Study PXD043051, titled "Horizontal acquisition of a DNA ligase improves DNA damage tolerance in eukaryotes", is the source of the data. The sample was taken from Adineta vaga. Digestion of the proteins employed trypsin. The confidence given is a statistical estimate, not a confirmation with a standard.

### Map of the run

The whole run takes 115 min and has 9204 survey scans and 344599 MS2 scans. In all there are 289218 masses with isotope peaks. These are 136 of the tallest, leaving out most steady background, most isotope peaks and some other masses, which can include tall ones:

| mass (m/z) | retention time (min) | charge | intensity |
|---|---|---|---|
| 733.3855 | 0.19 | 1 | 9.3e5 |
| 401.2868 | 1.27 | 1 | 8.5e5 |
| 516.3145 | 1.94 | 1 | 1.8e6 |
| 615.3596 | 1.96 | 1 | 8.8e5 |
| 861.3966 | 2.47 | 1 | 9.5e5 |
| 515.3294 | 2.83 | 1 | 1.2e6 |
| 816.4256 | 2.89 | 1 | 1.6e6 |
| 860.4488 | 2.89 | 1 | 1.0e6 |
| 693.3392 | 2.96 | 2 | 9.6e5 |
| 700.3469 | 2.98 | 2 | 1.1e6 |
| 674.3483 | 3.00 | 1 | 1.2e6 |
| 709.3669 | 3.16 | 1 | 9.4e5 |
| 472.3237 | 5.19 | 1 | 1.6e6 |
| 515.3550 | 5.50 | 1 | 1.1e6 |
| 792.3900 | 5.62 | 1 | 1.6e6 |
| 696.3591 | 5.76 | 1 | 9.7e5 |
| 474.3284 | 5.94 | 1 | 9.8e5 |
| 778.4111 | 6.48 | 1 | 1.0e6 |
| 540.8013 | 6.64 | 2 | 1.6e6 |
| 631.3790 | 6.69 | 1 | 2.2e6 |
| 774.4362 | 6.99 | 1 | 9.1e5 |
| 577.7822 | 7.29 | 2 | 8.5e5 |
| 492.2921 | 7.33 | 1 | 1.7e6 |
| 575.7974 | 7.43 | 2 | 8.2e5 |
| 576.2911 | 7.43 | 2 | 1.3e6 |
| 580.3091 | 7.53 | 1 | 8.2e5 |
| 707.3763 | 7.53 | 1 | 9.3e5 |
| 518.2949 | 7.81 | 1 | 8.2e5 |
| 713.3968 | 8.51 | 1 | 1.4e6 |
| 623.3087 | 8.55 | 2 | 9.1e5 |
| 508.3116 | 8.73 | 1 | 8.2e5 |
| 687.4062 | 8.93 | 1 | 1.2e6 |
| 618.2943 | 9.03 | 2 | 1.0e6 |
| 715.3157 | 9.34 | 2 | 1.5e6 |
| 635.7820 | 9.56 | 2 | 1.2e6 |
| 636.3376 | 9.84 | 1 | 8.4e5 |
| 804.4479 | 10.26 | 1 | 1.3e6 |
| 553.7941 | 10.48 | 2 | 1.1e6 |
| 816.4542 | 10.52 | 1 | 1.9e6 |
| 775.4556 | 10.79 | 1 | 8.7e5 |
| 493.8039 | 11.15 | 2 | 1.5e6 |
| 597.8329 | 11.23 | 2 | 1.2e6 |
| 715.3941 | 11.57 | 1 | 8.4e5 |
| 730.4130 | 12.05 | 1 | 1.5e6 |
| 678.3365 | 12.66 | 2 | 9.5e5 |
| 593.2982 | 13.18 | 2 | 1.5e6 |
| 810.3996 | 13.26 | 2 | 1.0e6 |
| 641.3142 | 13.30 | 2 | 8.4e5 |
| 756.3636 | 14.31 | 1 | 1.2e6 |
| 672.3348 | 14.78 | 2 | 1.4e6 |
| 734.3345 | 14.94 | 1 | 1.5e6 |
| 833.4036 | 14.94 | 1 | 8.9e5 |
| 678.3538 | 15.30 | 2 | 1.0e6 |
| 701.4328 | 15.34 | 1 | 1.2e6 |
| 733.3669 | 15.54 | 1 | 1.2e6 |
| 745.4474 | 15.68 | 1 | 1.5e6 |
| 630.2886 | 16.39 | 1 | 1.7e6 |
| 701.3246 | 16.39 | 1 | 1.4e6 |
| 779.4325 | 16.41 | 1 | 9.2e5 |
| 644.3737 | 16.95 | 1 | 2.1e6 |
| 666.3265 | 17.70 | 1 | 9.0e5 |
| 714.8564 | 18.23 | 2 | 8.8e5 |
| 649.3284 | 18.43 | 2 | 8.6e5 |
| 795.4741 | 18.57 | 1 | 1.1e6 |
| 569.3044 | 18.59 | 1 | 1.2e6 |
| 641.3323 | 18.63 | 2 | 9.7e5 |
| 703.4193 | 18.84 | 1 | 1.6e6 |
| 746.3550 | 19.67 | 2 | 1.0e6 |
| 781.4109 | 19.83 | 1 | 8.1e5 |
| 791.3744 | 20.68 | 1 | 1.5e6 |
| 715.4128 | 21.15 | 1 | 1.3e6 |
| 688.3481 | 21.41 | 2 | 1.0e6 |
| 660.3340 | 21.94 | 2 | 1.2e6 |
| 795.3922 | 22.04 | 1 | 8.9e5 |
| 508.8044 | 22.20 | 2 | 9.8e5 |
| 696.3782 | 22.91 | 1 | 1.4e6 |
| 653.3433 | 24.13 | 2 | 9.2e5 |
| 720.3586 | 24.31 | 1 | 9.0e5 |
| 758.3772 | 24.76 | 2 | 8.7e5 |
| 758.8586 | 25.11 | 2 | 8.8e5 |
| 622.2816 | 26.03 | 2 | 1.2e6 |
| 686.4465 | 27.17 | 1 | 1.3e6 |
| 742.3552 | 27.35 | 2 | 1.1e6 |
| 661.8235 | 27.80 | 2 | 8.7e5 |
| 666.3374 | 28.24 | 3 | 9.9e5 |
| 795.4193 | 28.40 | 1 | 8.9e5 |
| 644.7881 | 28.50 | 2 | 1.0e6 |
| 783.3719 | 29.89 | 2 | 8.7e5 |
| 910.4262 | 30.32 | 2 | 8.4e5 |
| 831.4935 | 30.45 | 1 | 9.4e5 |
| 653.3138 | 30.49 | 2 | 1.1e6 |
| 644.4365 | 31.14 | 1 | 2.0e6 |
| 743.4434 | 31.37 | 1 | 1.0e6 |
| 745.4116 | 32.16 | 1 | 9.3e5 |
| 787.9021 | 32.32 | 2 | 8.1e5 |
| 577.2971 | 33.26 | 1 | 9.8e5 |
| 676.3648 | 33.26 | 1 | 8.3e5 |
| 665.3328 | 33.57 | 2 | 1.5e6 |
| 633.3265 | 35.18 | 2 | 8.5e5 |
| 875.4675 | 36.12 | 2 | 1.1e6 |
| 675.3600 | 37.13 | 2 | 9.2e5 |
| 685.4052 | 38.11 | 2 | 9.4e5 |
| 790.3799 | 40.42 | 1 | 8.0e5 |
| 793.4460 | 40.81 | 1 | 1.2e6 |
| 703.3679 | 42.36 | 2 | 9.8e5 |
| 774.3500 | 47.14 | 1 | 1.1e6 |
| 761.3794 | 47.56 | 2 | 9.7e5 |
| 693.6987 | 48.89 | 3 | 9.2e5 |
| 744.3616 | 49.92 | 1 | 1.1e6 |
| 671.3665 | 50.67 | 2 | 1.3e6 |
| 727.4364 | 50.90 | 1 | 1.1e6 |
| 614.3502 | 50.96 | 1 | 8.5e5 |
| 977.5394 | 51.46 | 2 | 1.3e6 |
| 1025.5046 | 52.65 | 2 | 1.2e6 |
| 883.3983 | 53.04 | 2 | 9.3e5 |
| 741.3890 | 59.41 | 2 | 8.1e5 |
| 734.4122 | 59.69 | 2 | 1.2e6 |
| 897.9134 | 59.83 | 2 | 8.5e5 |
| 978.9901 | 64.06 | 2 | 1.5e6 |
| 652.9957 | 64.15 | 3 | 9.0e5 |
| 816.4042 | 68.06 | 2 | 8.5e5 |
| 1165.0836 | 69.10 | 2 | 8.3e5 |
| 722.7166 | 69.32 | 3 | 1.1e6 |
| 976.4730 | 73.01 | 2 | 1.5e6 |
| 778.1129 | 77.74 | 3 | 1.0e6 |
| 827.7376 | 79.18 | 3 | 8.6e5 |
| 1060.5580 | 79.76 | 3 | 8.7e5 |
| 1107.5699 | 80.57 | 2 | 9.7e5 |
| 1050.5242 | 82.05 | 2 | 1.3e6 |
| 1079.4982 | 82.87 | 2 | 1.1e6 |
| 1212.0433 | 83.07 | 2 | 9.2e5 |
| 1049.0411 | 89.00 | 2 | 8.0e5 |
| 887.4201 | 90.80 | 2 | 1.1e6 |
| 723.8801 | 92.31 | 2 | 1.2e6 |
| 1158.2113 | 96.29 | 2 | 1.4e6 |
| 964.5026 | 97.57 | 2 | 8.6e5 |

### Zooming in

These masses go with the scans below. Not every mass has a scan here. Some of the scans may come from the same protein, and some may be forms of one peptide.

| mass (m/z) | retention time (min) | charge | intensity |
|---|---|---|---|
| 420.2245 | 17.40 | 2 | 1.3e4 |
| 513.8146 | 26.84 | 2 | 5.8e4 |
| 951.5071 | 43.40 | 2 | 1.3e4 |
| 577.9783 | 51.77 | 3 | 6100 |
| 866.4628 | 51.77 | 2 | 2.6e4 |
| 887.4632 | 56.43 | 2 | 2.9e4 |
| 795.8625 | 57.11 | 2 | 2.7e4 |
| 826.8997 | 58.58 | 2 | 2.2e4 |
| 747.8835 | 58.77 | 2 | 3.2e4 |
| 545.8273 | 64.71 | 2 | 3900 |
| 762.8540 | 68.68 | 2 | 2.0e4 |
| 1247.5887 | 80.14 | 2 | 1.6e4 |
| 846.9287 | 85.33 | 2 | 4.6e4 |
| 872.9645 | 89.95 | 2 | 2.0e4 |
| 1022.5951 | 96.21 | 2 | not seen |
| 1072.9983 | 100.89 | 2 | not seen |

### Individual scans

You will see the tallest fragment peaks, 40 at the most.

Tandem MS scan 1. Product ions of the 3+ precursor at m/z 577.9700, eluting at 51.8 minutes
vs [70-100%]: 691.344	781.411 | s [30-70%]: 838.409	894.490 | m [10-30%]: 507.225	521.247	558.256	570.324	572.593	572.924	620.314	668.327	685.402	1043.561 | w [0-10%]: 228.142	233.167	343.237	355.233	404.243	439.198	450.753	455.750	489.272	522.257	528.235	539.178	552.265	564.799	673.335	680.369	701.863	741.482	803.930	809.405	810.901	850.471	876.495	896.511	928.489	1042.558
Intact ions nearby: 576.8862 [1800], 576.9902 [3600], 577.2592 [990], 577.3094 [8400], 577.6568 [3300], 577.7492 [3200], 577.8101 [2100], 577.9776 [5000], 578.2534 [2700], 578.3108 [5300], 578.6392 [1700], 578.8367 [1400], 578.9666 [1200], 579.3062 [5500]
Putative IDs:
* LTKPEPDIFLAC[Carbamidomethyl]AEK [highly likely, 90%]
From: Uncharacterized protein (IZO911_LOCUS20616, A0A814KS97, Adineta steineri)
Annotated peaks: [(343.237, "b3"), (489.272, "DIFL internal"), (507.225, "y4"), (552.265, "PEPDI internal"), (673.335, "y6-18"), (691.344, "y6"), (781.411, "b7"), (838.409, "y7"), (876.495, "b8-18"), (894.490, "b8")]

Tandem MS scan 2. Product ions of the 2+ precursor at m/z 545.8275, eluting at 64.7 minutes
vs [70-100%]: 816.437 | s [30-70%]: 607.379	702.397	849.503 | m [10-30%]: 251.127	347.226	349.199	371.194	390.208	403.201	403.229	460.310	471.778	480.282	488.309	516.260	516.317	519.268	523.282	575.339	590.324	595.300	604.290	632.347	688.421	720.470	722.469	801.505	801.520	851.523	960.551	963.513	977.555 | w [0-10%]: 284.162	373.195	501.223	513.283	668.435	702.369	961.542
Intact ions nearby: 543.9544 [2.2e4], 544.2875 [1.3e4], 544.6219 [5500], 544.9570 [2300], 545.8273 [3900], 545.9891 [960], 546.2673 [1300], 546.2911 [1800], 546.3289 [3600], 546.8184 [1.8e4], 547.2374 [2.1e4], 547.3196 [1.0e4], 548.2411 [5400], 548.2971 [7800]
Putative IDs:
* IQELFISLK [almost certain, 99%]
From: VLRF1 domain-containing protein (EDS130_LOCUS29630, A0A815CE40, Adineta ricciae)
Annotated peaks: [(347.226, "y3"), (371.194, "b3"), (460.310, "y4"), (480.282, "y8-18^2"), (607.379, "y5"), (720.470, "y6"), (849.503, "y7"), (960.551, "y8-17"), (977.555, "y8")]

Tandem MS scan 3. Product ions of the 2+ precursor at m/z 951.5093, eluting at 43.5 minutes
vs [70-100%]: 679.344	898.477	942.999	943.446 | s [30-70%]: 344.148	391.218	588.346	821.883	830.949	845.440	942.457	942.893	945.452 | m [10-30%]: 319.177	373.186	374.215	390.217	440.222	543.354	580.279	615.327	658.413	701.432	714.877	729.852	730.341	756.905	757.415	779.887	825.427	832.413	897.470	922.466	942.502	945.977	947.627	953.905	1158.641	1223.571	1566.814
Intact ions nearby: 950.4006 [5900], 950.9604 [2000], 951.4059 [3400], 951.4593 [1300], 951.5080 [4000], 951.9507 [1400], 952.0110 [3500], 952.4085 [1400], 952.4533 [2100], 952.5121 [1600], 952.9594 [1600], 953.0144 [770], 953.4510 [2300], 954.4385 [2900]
Putative IDs:
* KNFPQESQELILTAQR [highly likely, 90%]
From: VLRF1 domain-containing protein (EDS130_LOCUS29630, A0A815CE40, Adineta ricciae)
Annotated peaks: [(373.186, "b3-17"), (374.215, "y3"), (390.217, "b3"), (588.346, "y5"), (615.327, "b5"), (701.432, "y6"), (756.905, "y13^2"), (942.502, "precursor-18^2"), (942.999, "precursor-17^2"), (1158.641, "y10")]

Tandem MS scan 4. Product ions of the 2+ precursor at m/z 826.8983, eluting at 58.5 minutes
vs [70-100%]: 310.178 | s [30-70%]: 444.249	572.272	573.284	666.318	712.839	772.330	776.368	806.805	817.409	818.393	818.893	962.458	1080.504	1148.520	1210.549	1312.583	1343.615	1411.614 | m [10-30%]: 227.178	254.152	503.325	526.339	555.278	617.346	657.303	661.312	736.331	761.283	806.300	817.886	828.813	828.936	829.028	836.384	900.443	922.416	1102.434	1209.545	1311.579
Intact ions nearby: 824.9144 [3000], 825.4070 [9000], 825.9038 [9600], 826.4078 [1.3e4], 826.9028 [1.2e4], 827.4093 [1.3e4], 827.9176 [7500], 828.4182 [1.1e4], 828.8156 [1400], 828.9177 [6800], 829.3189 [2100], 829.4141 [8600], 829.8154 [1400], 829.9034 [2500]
Putative IDs:
* KISDEPFTYFDYK [almost certain, 99%]
From: a variant or close relative of VLRF1 domain-containing protein (EDS130_LOCUS29630, A0A815CE40, Adineta ricciae)
Annotated peaks: [(310.178, "y2"), (444.249, "b4"), (555.278, "b5-18"), (572.272, "y4"), (573.284, "b5"), (817.409, "b7"), (817.886, "precursor-18^2"), (818.393, "precursor-18^2 M+1"), (836.384, "y6"), (900.443, "b8-18"), (1080.504, "y8"), (1209.545, "y9"), (1343.615, "b11"), (1411.614, "y11")]
Likely interfering peptide: IIIYGEWC[Carbamidomethyl]GGNIQK (2+, m/z 825.93): b4 503.325, y7 776.368, y8 962.458, y10 1148.520, y11 1311.579

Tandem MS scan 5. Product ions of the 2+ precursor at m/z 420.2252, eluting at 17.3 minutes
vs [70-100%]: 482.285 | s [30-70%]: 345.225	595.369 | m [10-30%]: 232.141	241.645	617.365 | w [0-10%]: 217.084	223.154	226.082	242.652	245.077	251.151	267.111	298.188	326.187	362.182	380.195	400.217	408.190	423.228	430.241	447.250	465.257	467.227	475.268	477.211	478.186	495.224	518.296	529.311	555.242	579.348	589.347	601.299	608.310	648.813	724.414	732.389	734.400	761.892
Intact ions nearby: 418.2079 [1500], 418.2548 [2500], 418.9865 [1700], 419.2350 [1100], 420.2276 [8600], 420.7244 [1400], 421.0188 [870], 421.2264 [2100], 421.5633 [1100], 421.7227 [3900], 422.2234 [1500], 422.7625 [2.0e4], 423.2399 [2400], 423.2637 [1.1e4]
Putative IDs:
* DELHLGR [almost certain, 99%]
From: VLRF1 domain-containing protein (EDS130_LOCUS29630, A0A815CE40, Adineta ricciae)
Annotated peaks: [(217.084, "a2"), (232.141, "y2"), (241.645, "y4^2"), (245.077, "b2"), (251.151, "LH internal"), (298.188, "y5^2"), (345.225, "y3"), (362.182, "ELH-18 internal"), (380.195, "ELH internal"), (465.257, "y4-17"), (467.227, "a4"), (477.211, "b4-18"), (482.285, "y4"), (495.224, "b4"), (595.369, "y5"), (608.310, "b5"), (724.414, "y6")]

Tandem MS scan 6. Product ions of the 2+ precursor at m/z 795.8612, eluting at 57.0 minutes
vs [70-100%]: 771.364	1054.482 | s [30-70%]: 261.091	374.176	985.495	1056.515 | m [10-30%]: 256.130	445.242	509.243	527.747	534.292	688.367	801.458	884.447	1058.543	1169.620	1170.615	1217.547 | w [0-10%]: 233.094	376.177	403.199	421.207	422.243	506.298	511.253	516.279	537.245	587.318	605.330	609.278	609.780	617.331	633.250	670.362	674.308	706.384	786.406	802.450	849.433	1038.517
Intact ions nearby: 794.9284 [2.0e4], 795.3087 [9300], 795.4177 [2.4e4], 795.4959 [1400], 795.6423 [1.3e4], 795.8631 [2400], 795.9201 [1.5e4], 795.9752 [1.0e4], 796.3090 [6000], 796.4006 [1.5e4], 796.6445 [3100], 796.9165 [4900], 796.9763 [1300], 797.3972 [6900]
Putative IDs:
* MELYPEDYQFQK [highly likely, 90%]
From: VLRF1 domain-containing protein (EDS130_LOCUS29630, A0A815CE40, Adineta ricciae)
Annotated peaks: [(233.094, "a2"), (261.091, "b2"), (374.176, "b3"), (422.243, "y3"), (509.243, "a4"), (527.747, "y8^2"), (537.245, "b4"), (609.278, "y9^2"), (609.780, "y9^2 M+1"), (633.250, "PEDYQ internal"), (1054.482, "y8"), (1217.547, "y9")]

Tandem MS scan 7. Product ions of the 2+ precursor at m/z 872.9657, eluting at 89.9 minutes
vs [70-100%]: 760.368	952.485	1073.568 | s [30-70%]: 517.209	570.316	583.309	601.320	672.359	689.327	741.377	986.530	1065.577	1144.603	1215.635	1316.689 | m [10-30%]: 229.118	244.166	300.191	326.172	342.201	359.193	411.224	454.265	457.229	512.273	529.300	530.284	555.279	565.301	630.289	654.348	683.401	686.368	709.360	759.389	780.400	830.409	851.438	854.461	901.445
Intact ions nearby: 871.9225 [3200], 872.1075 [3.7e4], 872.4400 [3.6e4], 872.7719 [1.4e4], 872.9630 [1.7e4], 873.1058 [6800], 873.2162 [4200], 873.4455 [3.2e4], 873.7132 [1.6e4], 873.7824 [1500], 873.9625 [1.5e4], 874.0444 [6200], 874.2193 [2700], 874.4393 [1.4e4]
Putative IDs:
* SVLETAASLIAC[Carbamidomethyl]GIDPK [almost certain, 99%]
From: tryptophan--tRNA ligase (QVE165_LOCUS5552, A0A813UIT9, Adineta steineri)
Annotated peaks: [(229.118, "ID internal"), (244.166, "y2"), (300.191, "b3"), (326.172, "IDP internal"), (342.201, "VLE internal"), (359.193, "y3"), (411.224, "b4-18"), (454.265, "y4-18"), (512.273, "b5-18"), (529.300, "y5"), (530.284, "b5"), (583.309, "b6-18"), (601.320, "b6"), (654.348, "b7-18"), (672.359, "b7"), (689.327, "y6"), (741.377, "b8-18"), (759.389, "b8"), (760.368, "y7"), (854.461, "b9-18"), (986.530, "y9"), (1073.568, "y10"), (1144.603, "y11"), (1215.635, "y12"), (1316.689, "y13")]

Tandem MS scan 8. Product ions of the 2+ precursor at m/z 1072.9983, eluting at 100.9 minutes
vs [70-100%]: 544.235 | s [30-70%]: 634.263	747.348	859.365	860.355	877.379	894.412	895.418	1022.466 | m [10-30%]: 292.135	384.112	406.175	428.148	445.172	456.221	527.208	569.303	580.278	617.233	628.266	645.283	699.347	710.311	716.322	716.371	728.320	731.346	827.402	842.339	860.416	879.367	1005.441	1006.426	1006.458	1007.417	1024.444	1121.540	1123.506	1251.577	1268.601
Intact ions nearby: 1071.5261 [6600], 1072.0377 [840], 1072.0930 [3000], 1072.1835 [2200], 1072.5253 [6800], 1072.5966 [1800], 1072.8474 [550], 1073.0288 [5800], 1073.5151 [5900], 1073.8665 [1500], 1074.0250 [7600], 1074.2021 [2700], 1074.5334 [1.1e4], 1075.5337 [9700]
Putative IDs:
* D[Carbamidomethyl]STNVTAMFVQFLNNNLC[Carbamidomethyl] [less likely, 25%]
From: Protein KTI12 homolog (JYZ213_LOCUS30656, A0A815BH67, Adineta steineri), if the peptide is right
Annotated peaks: [(292.135, "y2"), (406.175, "y3"), (456.221, "LNNN internal"), (617.233, "y5-17"), (634.263, "y5"), (728.320, "b7-18"), (747.348, "y6"), (859.365, "b8-18"), (860.355, "b8-17"), (877.379, "b8"), (894.412, "y7"), (895.418, "y7 M+1"), (1005.441, "y8-17"), (1006.426, "b9-18"), (1007.417, "b9-17"), (1022.466, "y8"), (1024.444, "b9"), (1121.540, "y9"), (1123.506, "b10"), (1251.577, "b11"), (1268.601, "y10")]

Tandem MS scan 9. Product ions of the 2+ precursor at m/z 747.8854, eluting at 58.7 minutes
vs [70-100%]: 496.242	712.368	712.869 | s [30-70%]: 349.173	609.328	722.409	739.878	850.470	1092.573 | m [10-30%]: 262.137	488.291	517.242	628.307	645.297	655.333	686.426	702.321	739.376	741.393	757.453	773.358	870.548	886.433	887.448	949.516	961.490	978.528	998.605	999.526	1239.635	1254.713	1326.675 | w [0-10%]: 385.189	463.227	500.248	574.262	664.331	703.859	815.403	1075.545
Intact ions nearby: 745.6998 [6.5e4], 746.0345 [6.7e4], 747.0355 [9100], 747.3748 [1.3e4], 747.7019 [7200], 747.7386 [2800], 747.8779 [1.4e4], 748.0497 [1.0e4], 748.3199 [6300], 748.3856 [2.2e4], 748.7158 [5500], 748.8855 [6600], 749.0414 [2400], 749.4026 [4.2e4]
Putative IDs:
* APSFNQQLLFSDK [almost certain, 99%]
From: VLRF1 domain-containing protein (EDS130_LOCUS29630, A0A815CE40, Adineta ricciae)
Annotated peaks: [(262.137, "y2"), (349.173, "y3"), (385.189, "b4-18"), (496.242, "y4"), (517.242, "b5"), (574.262, "PSFNQ internal"), (609.328, "y5"), (645.297, "b6"), (655.333, "y11-17^2"), (702.321, "PSFNQQ internal"), (703.859, "y12-17^2"), (712.368, "y12^2"), (712.869, "y12^2 M+1"), (722.409, "y6"), (739.376, "precursor-17^2"), (739.878, "precursor-17^2 M+1"), (773.358, "b7"), (850.470, "y7"), (886.433, "b8"), (961.490, "y8-17"), (978.528, "y8"), (999.526, "b9"), (1075.545, "y9-17"), (1092.573, "y9"), (1239.635, "y10"), (1326.675, "y11")]

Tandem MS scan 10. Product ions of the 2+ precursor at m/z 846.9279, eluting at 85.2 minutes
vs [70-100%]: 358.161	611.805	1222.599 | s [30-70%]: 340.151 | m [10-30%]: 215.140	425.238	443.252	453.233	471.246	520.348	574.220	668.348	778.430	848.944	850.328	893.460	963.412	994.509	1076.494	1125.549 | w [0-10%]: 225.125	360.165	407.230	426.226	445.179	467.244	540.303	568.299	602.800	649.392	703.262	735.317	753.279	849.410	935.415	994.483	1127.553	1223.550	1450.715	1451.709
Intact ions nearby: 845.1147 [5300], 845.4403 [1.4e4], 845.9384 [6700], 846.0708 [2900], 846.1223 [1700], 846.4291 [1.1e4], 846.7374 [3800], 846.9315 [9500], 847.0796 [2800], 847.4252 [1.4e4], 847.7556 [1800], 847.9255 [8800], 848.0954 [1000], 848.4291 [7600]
Putative IDs:
* ELN[Deamidated]LPMTDEEFLIK [almost certain, 99%]
From: Uncharacterized protein (IZO911_LOCUS20616, A0A814KS97, Adineta steineri)
Annotated peaks: [(215.140, "a2"), (225.125, "b2-18"), (340.151, "b3-18"), (358.161, "b3"), (443.252, "a4"), (453.233, "b4-18"), (471.246, "b4"), (520.348, "y4"), (540.303, "a5"), (568.299, "b5"), (574.220, "PMTDE internal"), (602.800, "y10-18^2"), (611.805, "y10^2"), (649.392, "y5"), (668.348, "y11^2"), (703.262, "PMTDEE internal"), (778.430, "y6"), (893.460, "y7"), (994.509, "y8"), (1125.549, "y9"), (1222.599, "y10"), (1450.715, "y12")]

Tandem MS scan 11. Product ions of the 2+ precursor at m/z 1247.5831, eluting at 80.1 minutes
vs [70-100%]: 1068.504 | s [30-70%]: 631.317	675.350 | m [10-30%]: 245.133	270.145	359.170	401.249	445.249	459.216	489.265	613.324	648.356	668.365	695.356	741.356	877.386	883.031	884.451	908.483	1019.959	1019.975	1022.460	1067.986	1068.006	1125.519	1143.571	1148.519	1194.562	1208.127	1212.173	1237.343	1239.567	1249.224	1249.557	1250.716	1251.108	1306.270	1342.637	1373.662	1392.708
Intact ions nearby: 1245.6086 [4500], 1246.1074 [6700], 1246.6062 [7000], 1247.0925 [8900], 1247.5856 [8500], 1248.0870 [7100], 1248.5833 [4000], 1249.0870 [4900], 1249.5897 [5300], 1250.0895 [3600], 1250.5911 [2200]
Putative IDs:
* FPNPPLSMSQC[Carbamidomethyl]LVFEDGENGVR as its M+1 isotope [more likely than not, 80%]
From: Uncharacterized protein (IZO911_LOCUS20616, A0A814KS97, Adineta steineri), if the peptide is right
Annotated peaks: [(245.133, "b2"), (359.170, "b3"), (445.249, "y4"), (631.317, "y6"), (648.356, "b6-18"), (884.451, "b8"), (1022.460, "y9"), (1068.006, "y19^2"), (1068.504, "y19^2 M+1")]

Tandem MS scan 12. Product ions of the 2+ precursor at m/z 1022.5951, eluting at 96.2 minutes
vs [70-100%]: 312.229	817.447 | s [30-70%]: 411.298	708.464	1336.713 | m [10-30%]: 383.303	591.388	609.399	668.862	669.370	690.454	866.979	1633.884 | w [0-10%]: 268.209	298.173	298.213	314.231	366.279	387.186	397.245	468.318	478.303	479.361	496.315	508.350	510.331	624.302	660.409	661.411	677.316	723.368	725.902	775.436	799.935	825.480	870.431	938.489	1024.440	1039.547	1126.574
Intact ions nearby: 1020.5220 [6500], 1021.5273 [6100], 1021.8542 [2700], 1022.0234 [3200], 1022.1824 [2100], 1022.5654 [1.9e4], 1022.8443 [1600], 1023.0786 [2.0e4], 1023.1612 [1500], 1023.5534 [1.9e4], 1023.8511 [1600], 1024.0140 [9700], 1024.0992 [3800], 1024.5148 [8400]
Putative IDs:
* VVLVPSLPLSTYDTWIIK [almost certain, 99%]
From: Uncharacterized protein (IZO911_LOCUS20616, A0A814KS97, Adineta steineri)
Annotated peaks: [(312.229, "b3"), (383.303, "a4"), (397.245, "LVPS internal"), (411.298, "b4"), (508.350, "b5"), (660.409, "y5"), (668.862, "y11^2"), (677.316, "PLSTYD internal"), (690.454, "b7-18"), (708.464, "b7"), (775.436, "y6"), (817.447, "y14^2"), (866.979, "y15^2"), (1039.547, "y8"), (1126.574, "y9"), (1336.713, "y11"), (1633.884, "y14")]
Likely interfering peptide: LDSALFDATELFVDYAQK (2+, m/z 1023.52): b4 387.186, y5 624.302, y6 723.368, y7 870.431

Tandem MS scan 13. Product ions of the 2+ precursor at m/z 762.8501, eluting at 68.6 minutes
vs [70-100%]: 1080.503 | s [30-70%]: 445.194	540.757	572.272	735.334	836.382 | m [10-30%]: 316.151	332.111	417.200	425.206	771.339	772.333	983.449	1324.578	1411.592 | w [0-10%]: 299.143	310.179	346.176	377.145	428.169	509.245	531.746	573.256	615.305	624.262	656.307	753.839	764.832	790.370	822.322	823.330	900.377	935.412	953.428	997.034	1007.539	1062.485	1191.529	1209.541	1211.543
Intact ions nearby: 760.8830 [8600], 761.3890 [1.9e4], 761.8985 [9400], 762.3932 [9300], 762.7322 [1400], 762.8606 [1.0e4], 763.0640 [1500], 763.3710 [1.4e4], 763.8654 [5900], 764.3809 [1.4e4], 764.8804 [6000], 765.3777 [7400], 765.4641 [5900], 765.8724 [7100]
Relative to scan 4, the neutral mass is about 128.10 Da lighter. Shared peaks include that scan's y2, y4, y6, y8, y9 and y11. Moved by the same mass: that scan's b4 to 316.151 (b3 here), b5 to 445.194 (b4 here).
Putative IDs:
* ISDEPFTYFDYK [almost certain, 99%]
From: a variant or close relative of VLRF1 domain-containing protein (EDS130_LOCUS29630, A0A815CE40, Adineta ricciae)
Annotated peaks: [(310.179, "y2"), (316.151, "b3"), (332.111, "SDE internal"), (346.176, "PFT internal"), (417.200, "a4"), (425.206, "y3"), (445.194, "b4"), (531.746, "y8-18^2"), (540.757, "y8^2"), (572.272, "y4"), (656.307, "PFTYF internal"), (735.334, "y5"), (753.839, "precursor-18^2"), (771.339, "PFTYFD internal"), (790.370, "b7"), (836.382, "y6"), (935.412, "b8-18"), (953.428, "b8"), (983.449, "y7"), (1062.485, "y8-18"), (1080.503, "y8"), (1191.529, "y9-18"), (1209.541, "y9"), (1324.578, "y10"), (1411.592, "y11")]

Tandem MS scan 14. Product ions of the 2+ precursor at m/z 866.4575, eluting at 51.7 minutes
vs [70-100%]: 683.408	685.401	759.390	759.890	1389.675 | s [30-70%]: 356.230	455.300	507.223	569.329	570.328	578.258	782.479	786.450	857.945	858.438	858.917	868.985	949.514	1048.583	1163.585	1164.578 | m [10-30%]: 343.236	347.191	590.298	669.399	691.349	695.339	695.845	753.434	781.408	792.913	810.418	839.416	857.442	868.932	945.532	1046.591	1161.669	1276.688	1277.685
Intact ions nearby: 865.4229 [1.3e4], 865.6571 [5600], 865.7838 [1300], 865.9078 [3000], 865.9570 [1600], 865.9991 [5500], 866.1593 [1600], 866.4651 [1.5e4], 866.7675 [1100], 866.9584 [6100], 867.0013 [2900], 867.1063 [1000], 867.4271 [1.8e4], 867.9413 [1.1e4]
The same neutral mass as scan 1, at another charge and at about the same time. The peaks in common include that scan's b3, b7, y4 and y6.
Putative IDs:
* LTKPEPDIFLAC[Carbamidomethyl]AEK [almost certain, 99%]
From: Uncharacterized protein (IZO911_LOCUS20616, A0A814KS97, Adineta steineri)
Annotated peaks: [(343.236, "b3"), (347.191, "y3"), (507.223, "y4"), (569.329, "b5"), (578.258, "y5"), (691.349, "y6"), (695.339, "y12^2"), (759.390, "y13^2"), (759.890, "y13^2 M+1"), (781.408, "b7"), (857.442, "precursor-18^2"), (857.945, "precursor-17^2"), (1163.585, "y10"), (1389.675, "y12")]

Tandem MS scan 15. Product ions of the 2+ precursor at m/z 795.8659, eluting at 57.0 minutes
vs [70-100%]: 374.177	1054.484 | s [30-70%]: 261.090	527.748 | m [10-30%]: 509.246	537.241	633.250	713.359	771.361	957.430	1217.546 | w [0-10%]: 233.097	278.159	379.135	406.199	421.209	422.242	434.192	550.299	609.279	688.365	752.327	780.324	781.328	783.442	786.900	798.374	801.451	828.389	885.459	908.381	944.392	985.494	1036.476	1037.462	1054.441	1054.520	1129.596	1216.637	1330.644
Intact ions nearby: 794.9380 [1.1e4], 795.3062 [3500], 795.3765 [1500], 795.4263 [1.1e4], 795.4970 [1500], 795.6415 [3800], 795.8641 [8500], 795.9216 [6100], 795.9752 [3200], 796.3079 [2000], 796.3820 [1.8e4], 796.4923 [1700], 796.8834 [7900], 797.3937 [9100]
Same precursor as scan 6 and at about the same time. Shared peaks include that scan's b2, b3, b4, y3, y8, y8^2, y9 and y9^2.
Putative IDs:
* MELYPEDYQFQK [almost certain, 99%]
From: VLRF1 domain-containing protein (EDS130_LOCUS29630, A0A815CE40, Adineta ricciae)
Annotated peaks: [(233.097, "a2"), (261.090, "b2"), (374.177, "b3"), (406.199, "ELY internal"), (422.242, "y3"), (509.246, "a4"), (527.748, "y8^2"), (537.241, "b4"), (550.299, "y4"), (609.279, "y9^2"), (633.250, "PEDYQ internal"), (713.359, "y5"), (780.324, "PEDYQF internal"), (828.389, "y6"), (957.430, "y7"), (1036.476, "y8-18"), (1037.462, "y8-17"), (1054.484, "y8"), (1217.546, "y9"), (1330.644, "y10")]

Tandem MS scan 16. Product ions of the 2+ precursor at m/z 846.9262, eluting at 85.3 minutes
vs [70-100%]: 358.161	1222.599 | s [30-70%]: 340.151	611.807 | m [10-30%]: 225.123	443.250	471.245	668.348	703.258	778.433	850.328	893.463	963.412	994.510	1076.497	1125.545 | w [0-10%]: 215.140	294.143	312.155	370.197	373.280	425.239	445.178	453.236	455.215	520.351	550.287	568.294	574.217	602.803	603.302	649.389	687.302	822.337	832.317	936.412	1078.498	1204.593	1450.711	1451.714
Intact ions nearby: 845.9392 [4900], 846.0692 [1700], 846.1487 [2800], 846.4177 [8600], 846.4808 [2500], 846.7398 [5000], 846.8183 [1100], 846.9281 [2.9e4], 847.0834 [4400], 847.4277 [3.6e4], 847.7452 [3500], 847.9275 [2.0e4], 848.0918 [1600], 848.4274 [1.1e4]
The same precursor as scan 10 and at about the same time. Recurring here: that scan's y6, y7, y8, y9, y10, y10^2, y11^2 and y12.
Putative IDs:
* ELN[Deamidated]LPMTDEEFLIK [almost certain, 99%]
From: Uncharacterized protein (IZO911_LOCUS20616, A0A814KS97, Adineta steineri)
Annotated peaks: [(215.140, "a2"), (225.123, "b2-18"), (340.151, "b3-18"), (358.161, "b3"), (373.280, "y3"), (443.250, "a4"), (445.178, "PMTD internal"), (453.236, "b4-18"), (471.245, "b4"), (520.351, "y4"), (550.287, "b5-18"), (568.294, "b5"), (574.217, "PMTDE internal"), (602.803, "y10-18^2"), (611.807, "y10^2"), (649.389, "y5"), (668.348, "y11^2"), (703.258, "PMTDEE internal"), (778.433, "y6"), (893.463, "y7"), (994.510, "y8"), (1125.545, "y9"), (1204.593, "y10-18"), (1222.599, "y10"), (1450.711, "y12"), (1451.714, "y12 M+1")]

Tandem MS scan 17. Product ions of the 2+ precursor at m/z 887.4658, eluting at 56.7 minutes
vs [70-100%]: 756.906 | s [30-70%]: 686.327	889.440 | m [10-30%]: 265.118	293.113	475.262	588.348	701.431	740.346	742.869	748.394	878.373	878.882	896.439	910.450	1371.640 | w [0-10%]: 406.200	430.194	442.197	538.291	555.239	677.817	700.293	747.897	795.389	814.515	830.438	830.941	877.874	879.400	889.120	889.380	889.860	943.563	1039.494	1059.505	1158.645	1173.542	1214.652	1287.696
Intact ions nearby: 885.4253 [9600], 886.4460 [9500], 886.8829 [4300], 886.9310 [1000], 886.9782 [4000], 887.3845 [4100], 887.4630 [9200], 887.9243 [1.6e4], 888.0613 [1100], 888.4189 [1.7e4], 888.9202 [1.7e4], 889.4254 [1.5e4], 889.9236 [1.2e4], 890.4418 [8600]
Relative to scan 3, this peptide measures about 128.09 Da lighter. Recurring here: scan 3's y5, y6, y10 and y13^2.
Putative IDs:
* NFPQESQELILTAQR [almost certain, 99%]
From: VLRF1 domain-containing protein (EDS130_LOCUS29630, A0A815CE40, Adineta ricciae)
Annotated peaks: [(475.262, "y4"), (588.348, "y5"), (701.431, "y6"), (747.897, "y13-18^2"), (748.394, "y13-17^2"), (756.906, "y13^2"), (814.515, "y7"), (830.438, "y14^2"), (830.941, "y14^2 M+1"), (943.563, "y8"), (1158.645, "y10"), (1287.696, "y11")]

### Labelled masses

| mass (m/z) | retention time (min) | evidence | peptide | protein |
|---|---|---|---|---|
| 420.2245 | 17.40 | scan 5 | DELHLGR | VLRF1 domain-containing protein (A0A815CE40) |
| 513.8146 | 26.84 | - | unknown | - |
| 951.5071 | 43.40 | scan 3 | KNFPQESQELILTAQR | VLRF1 domain-containing protein (A0A815CE40) |
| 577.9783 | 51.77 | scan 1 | LTKPEPDIFLAC[Carbamidomethyl]AEK | Uncharacterized protein (A0A814KS97) |
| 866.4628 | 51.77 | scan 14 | LTKPEPDIFLAC[Carbamidomethyl]AEK | Uncharacterized protein (A0A814KS97) |
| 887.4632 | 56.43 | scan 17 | NFPQESQELILTAQR | VLRF1 domain-containing protein (A0A815CE40) |
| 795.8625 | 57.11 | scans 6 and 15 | MELYPEDYQFQK | VLRF1 domain-containing protein (A0A815CE40) |
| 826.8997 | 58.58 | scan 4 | KISDEPFTYFDYK | a variant or close relative of VLRF1 domain-containing protein (A0A815CE40) |
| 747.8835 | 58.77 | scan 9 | APSFNQQLLFSDK | VLRF1 domain-containing protein (A0A815CE40) |
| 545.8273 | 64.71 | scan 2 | IQELFISLK | VLRF1 domain-containing protein (A0A815CE40) |
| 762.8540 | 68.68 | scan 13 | ISDEPFTYFDYK | a variant or close relative of VLRF1 domain-containing protein (A0A815CE40) |
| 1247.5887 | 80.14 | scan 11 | FPNPPLSMSQC[Carbamidomethyl]LVFEDGENGVR as its M+1 isotope (uncertain) | Uncharacterized protein (A0A814KS97), if the peptide is right |
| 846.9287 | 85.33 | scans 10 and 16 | ELN[Deamidated]LPMTDEEFLIK | Uncharacterized protein (A0A814KS97) |
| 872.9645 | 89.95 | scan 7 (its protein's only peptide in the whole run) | SVLETAASLIAC[Carbamidomethyl]GIDPK | tryptophan--tRNA ligase (A0A813UIT9) (rests on one peptide) |
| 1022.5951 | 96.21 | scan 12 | VVLVPSLPLSTYDTWIIK | Uncharacterized protein (A0A814KS97) |
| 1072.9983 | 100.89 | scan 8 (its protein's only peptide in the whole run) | D[Carbamidomethyl]STNVTAMFVQFLNNNLC[Carbamidomethyl] (only a guess) | Protein KTI12 homolog (A0A815BH67), if the peptide is right (rests on one peptide) |

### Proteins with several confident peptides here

- Scans 1, 10, 12, 14 and 16: 3 peptides of Uncharacterized protein (IZO911_LOCUS20616, A0A814KS97, Adineta steineri). These scans cover residues 361-374, 444-458 and 489-506 of its 531 residues. Scan 11 may belong here too.
- Scans 2, 3, 4, 5, 6, 9, 13, 15 and 17: 8 peptides of VLRF1 domain-containing protein (EDS130_LOCUS29630, A0A815CE40, Adineta ricciae) or of its close relatives.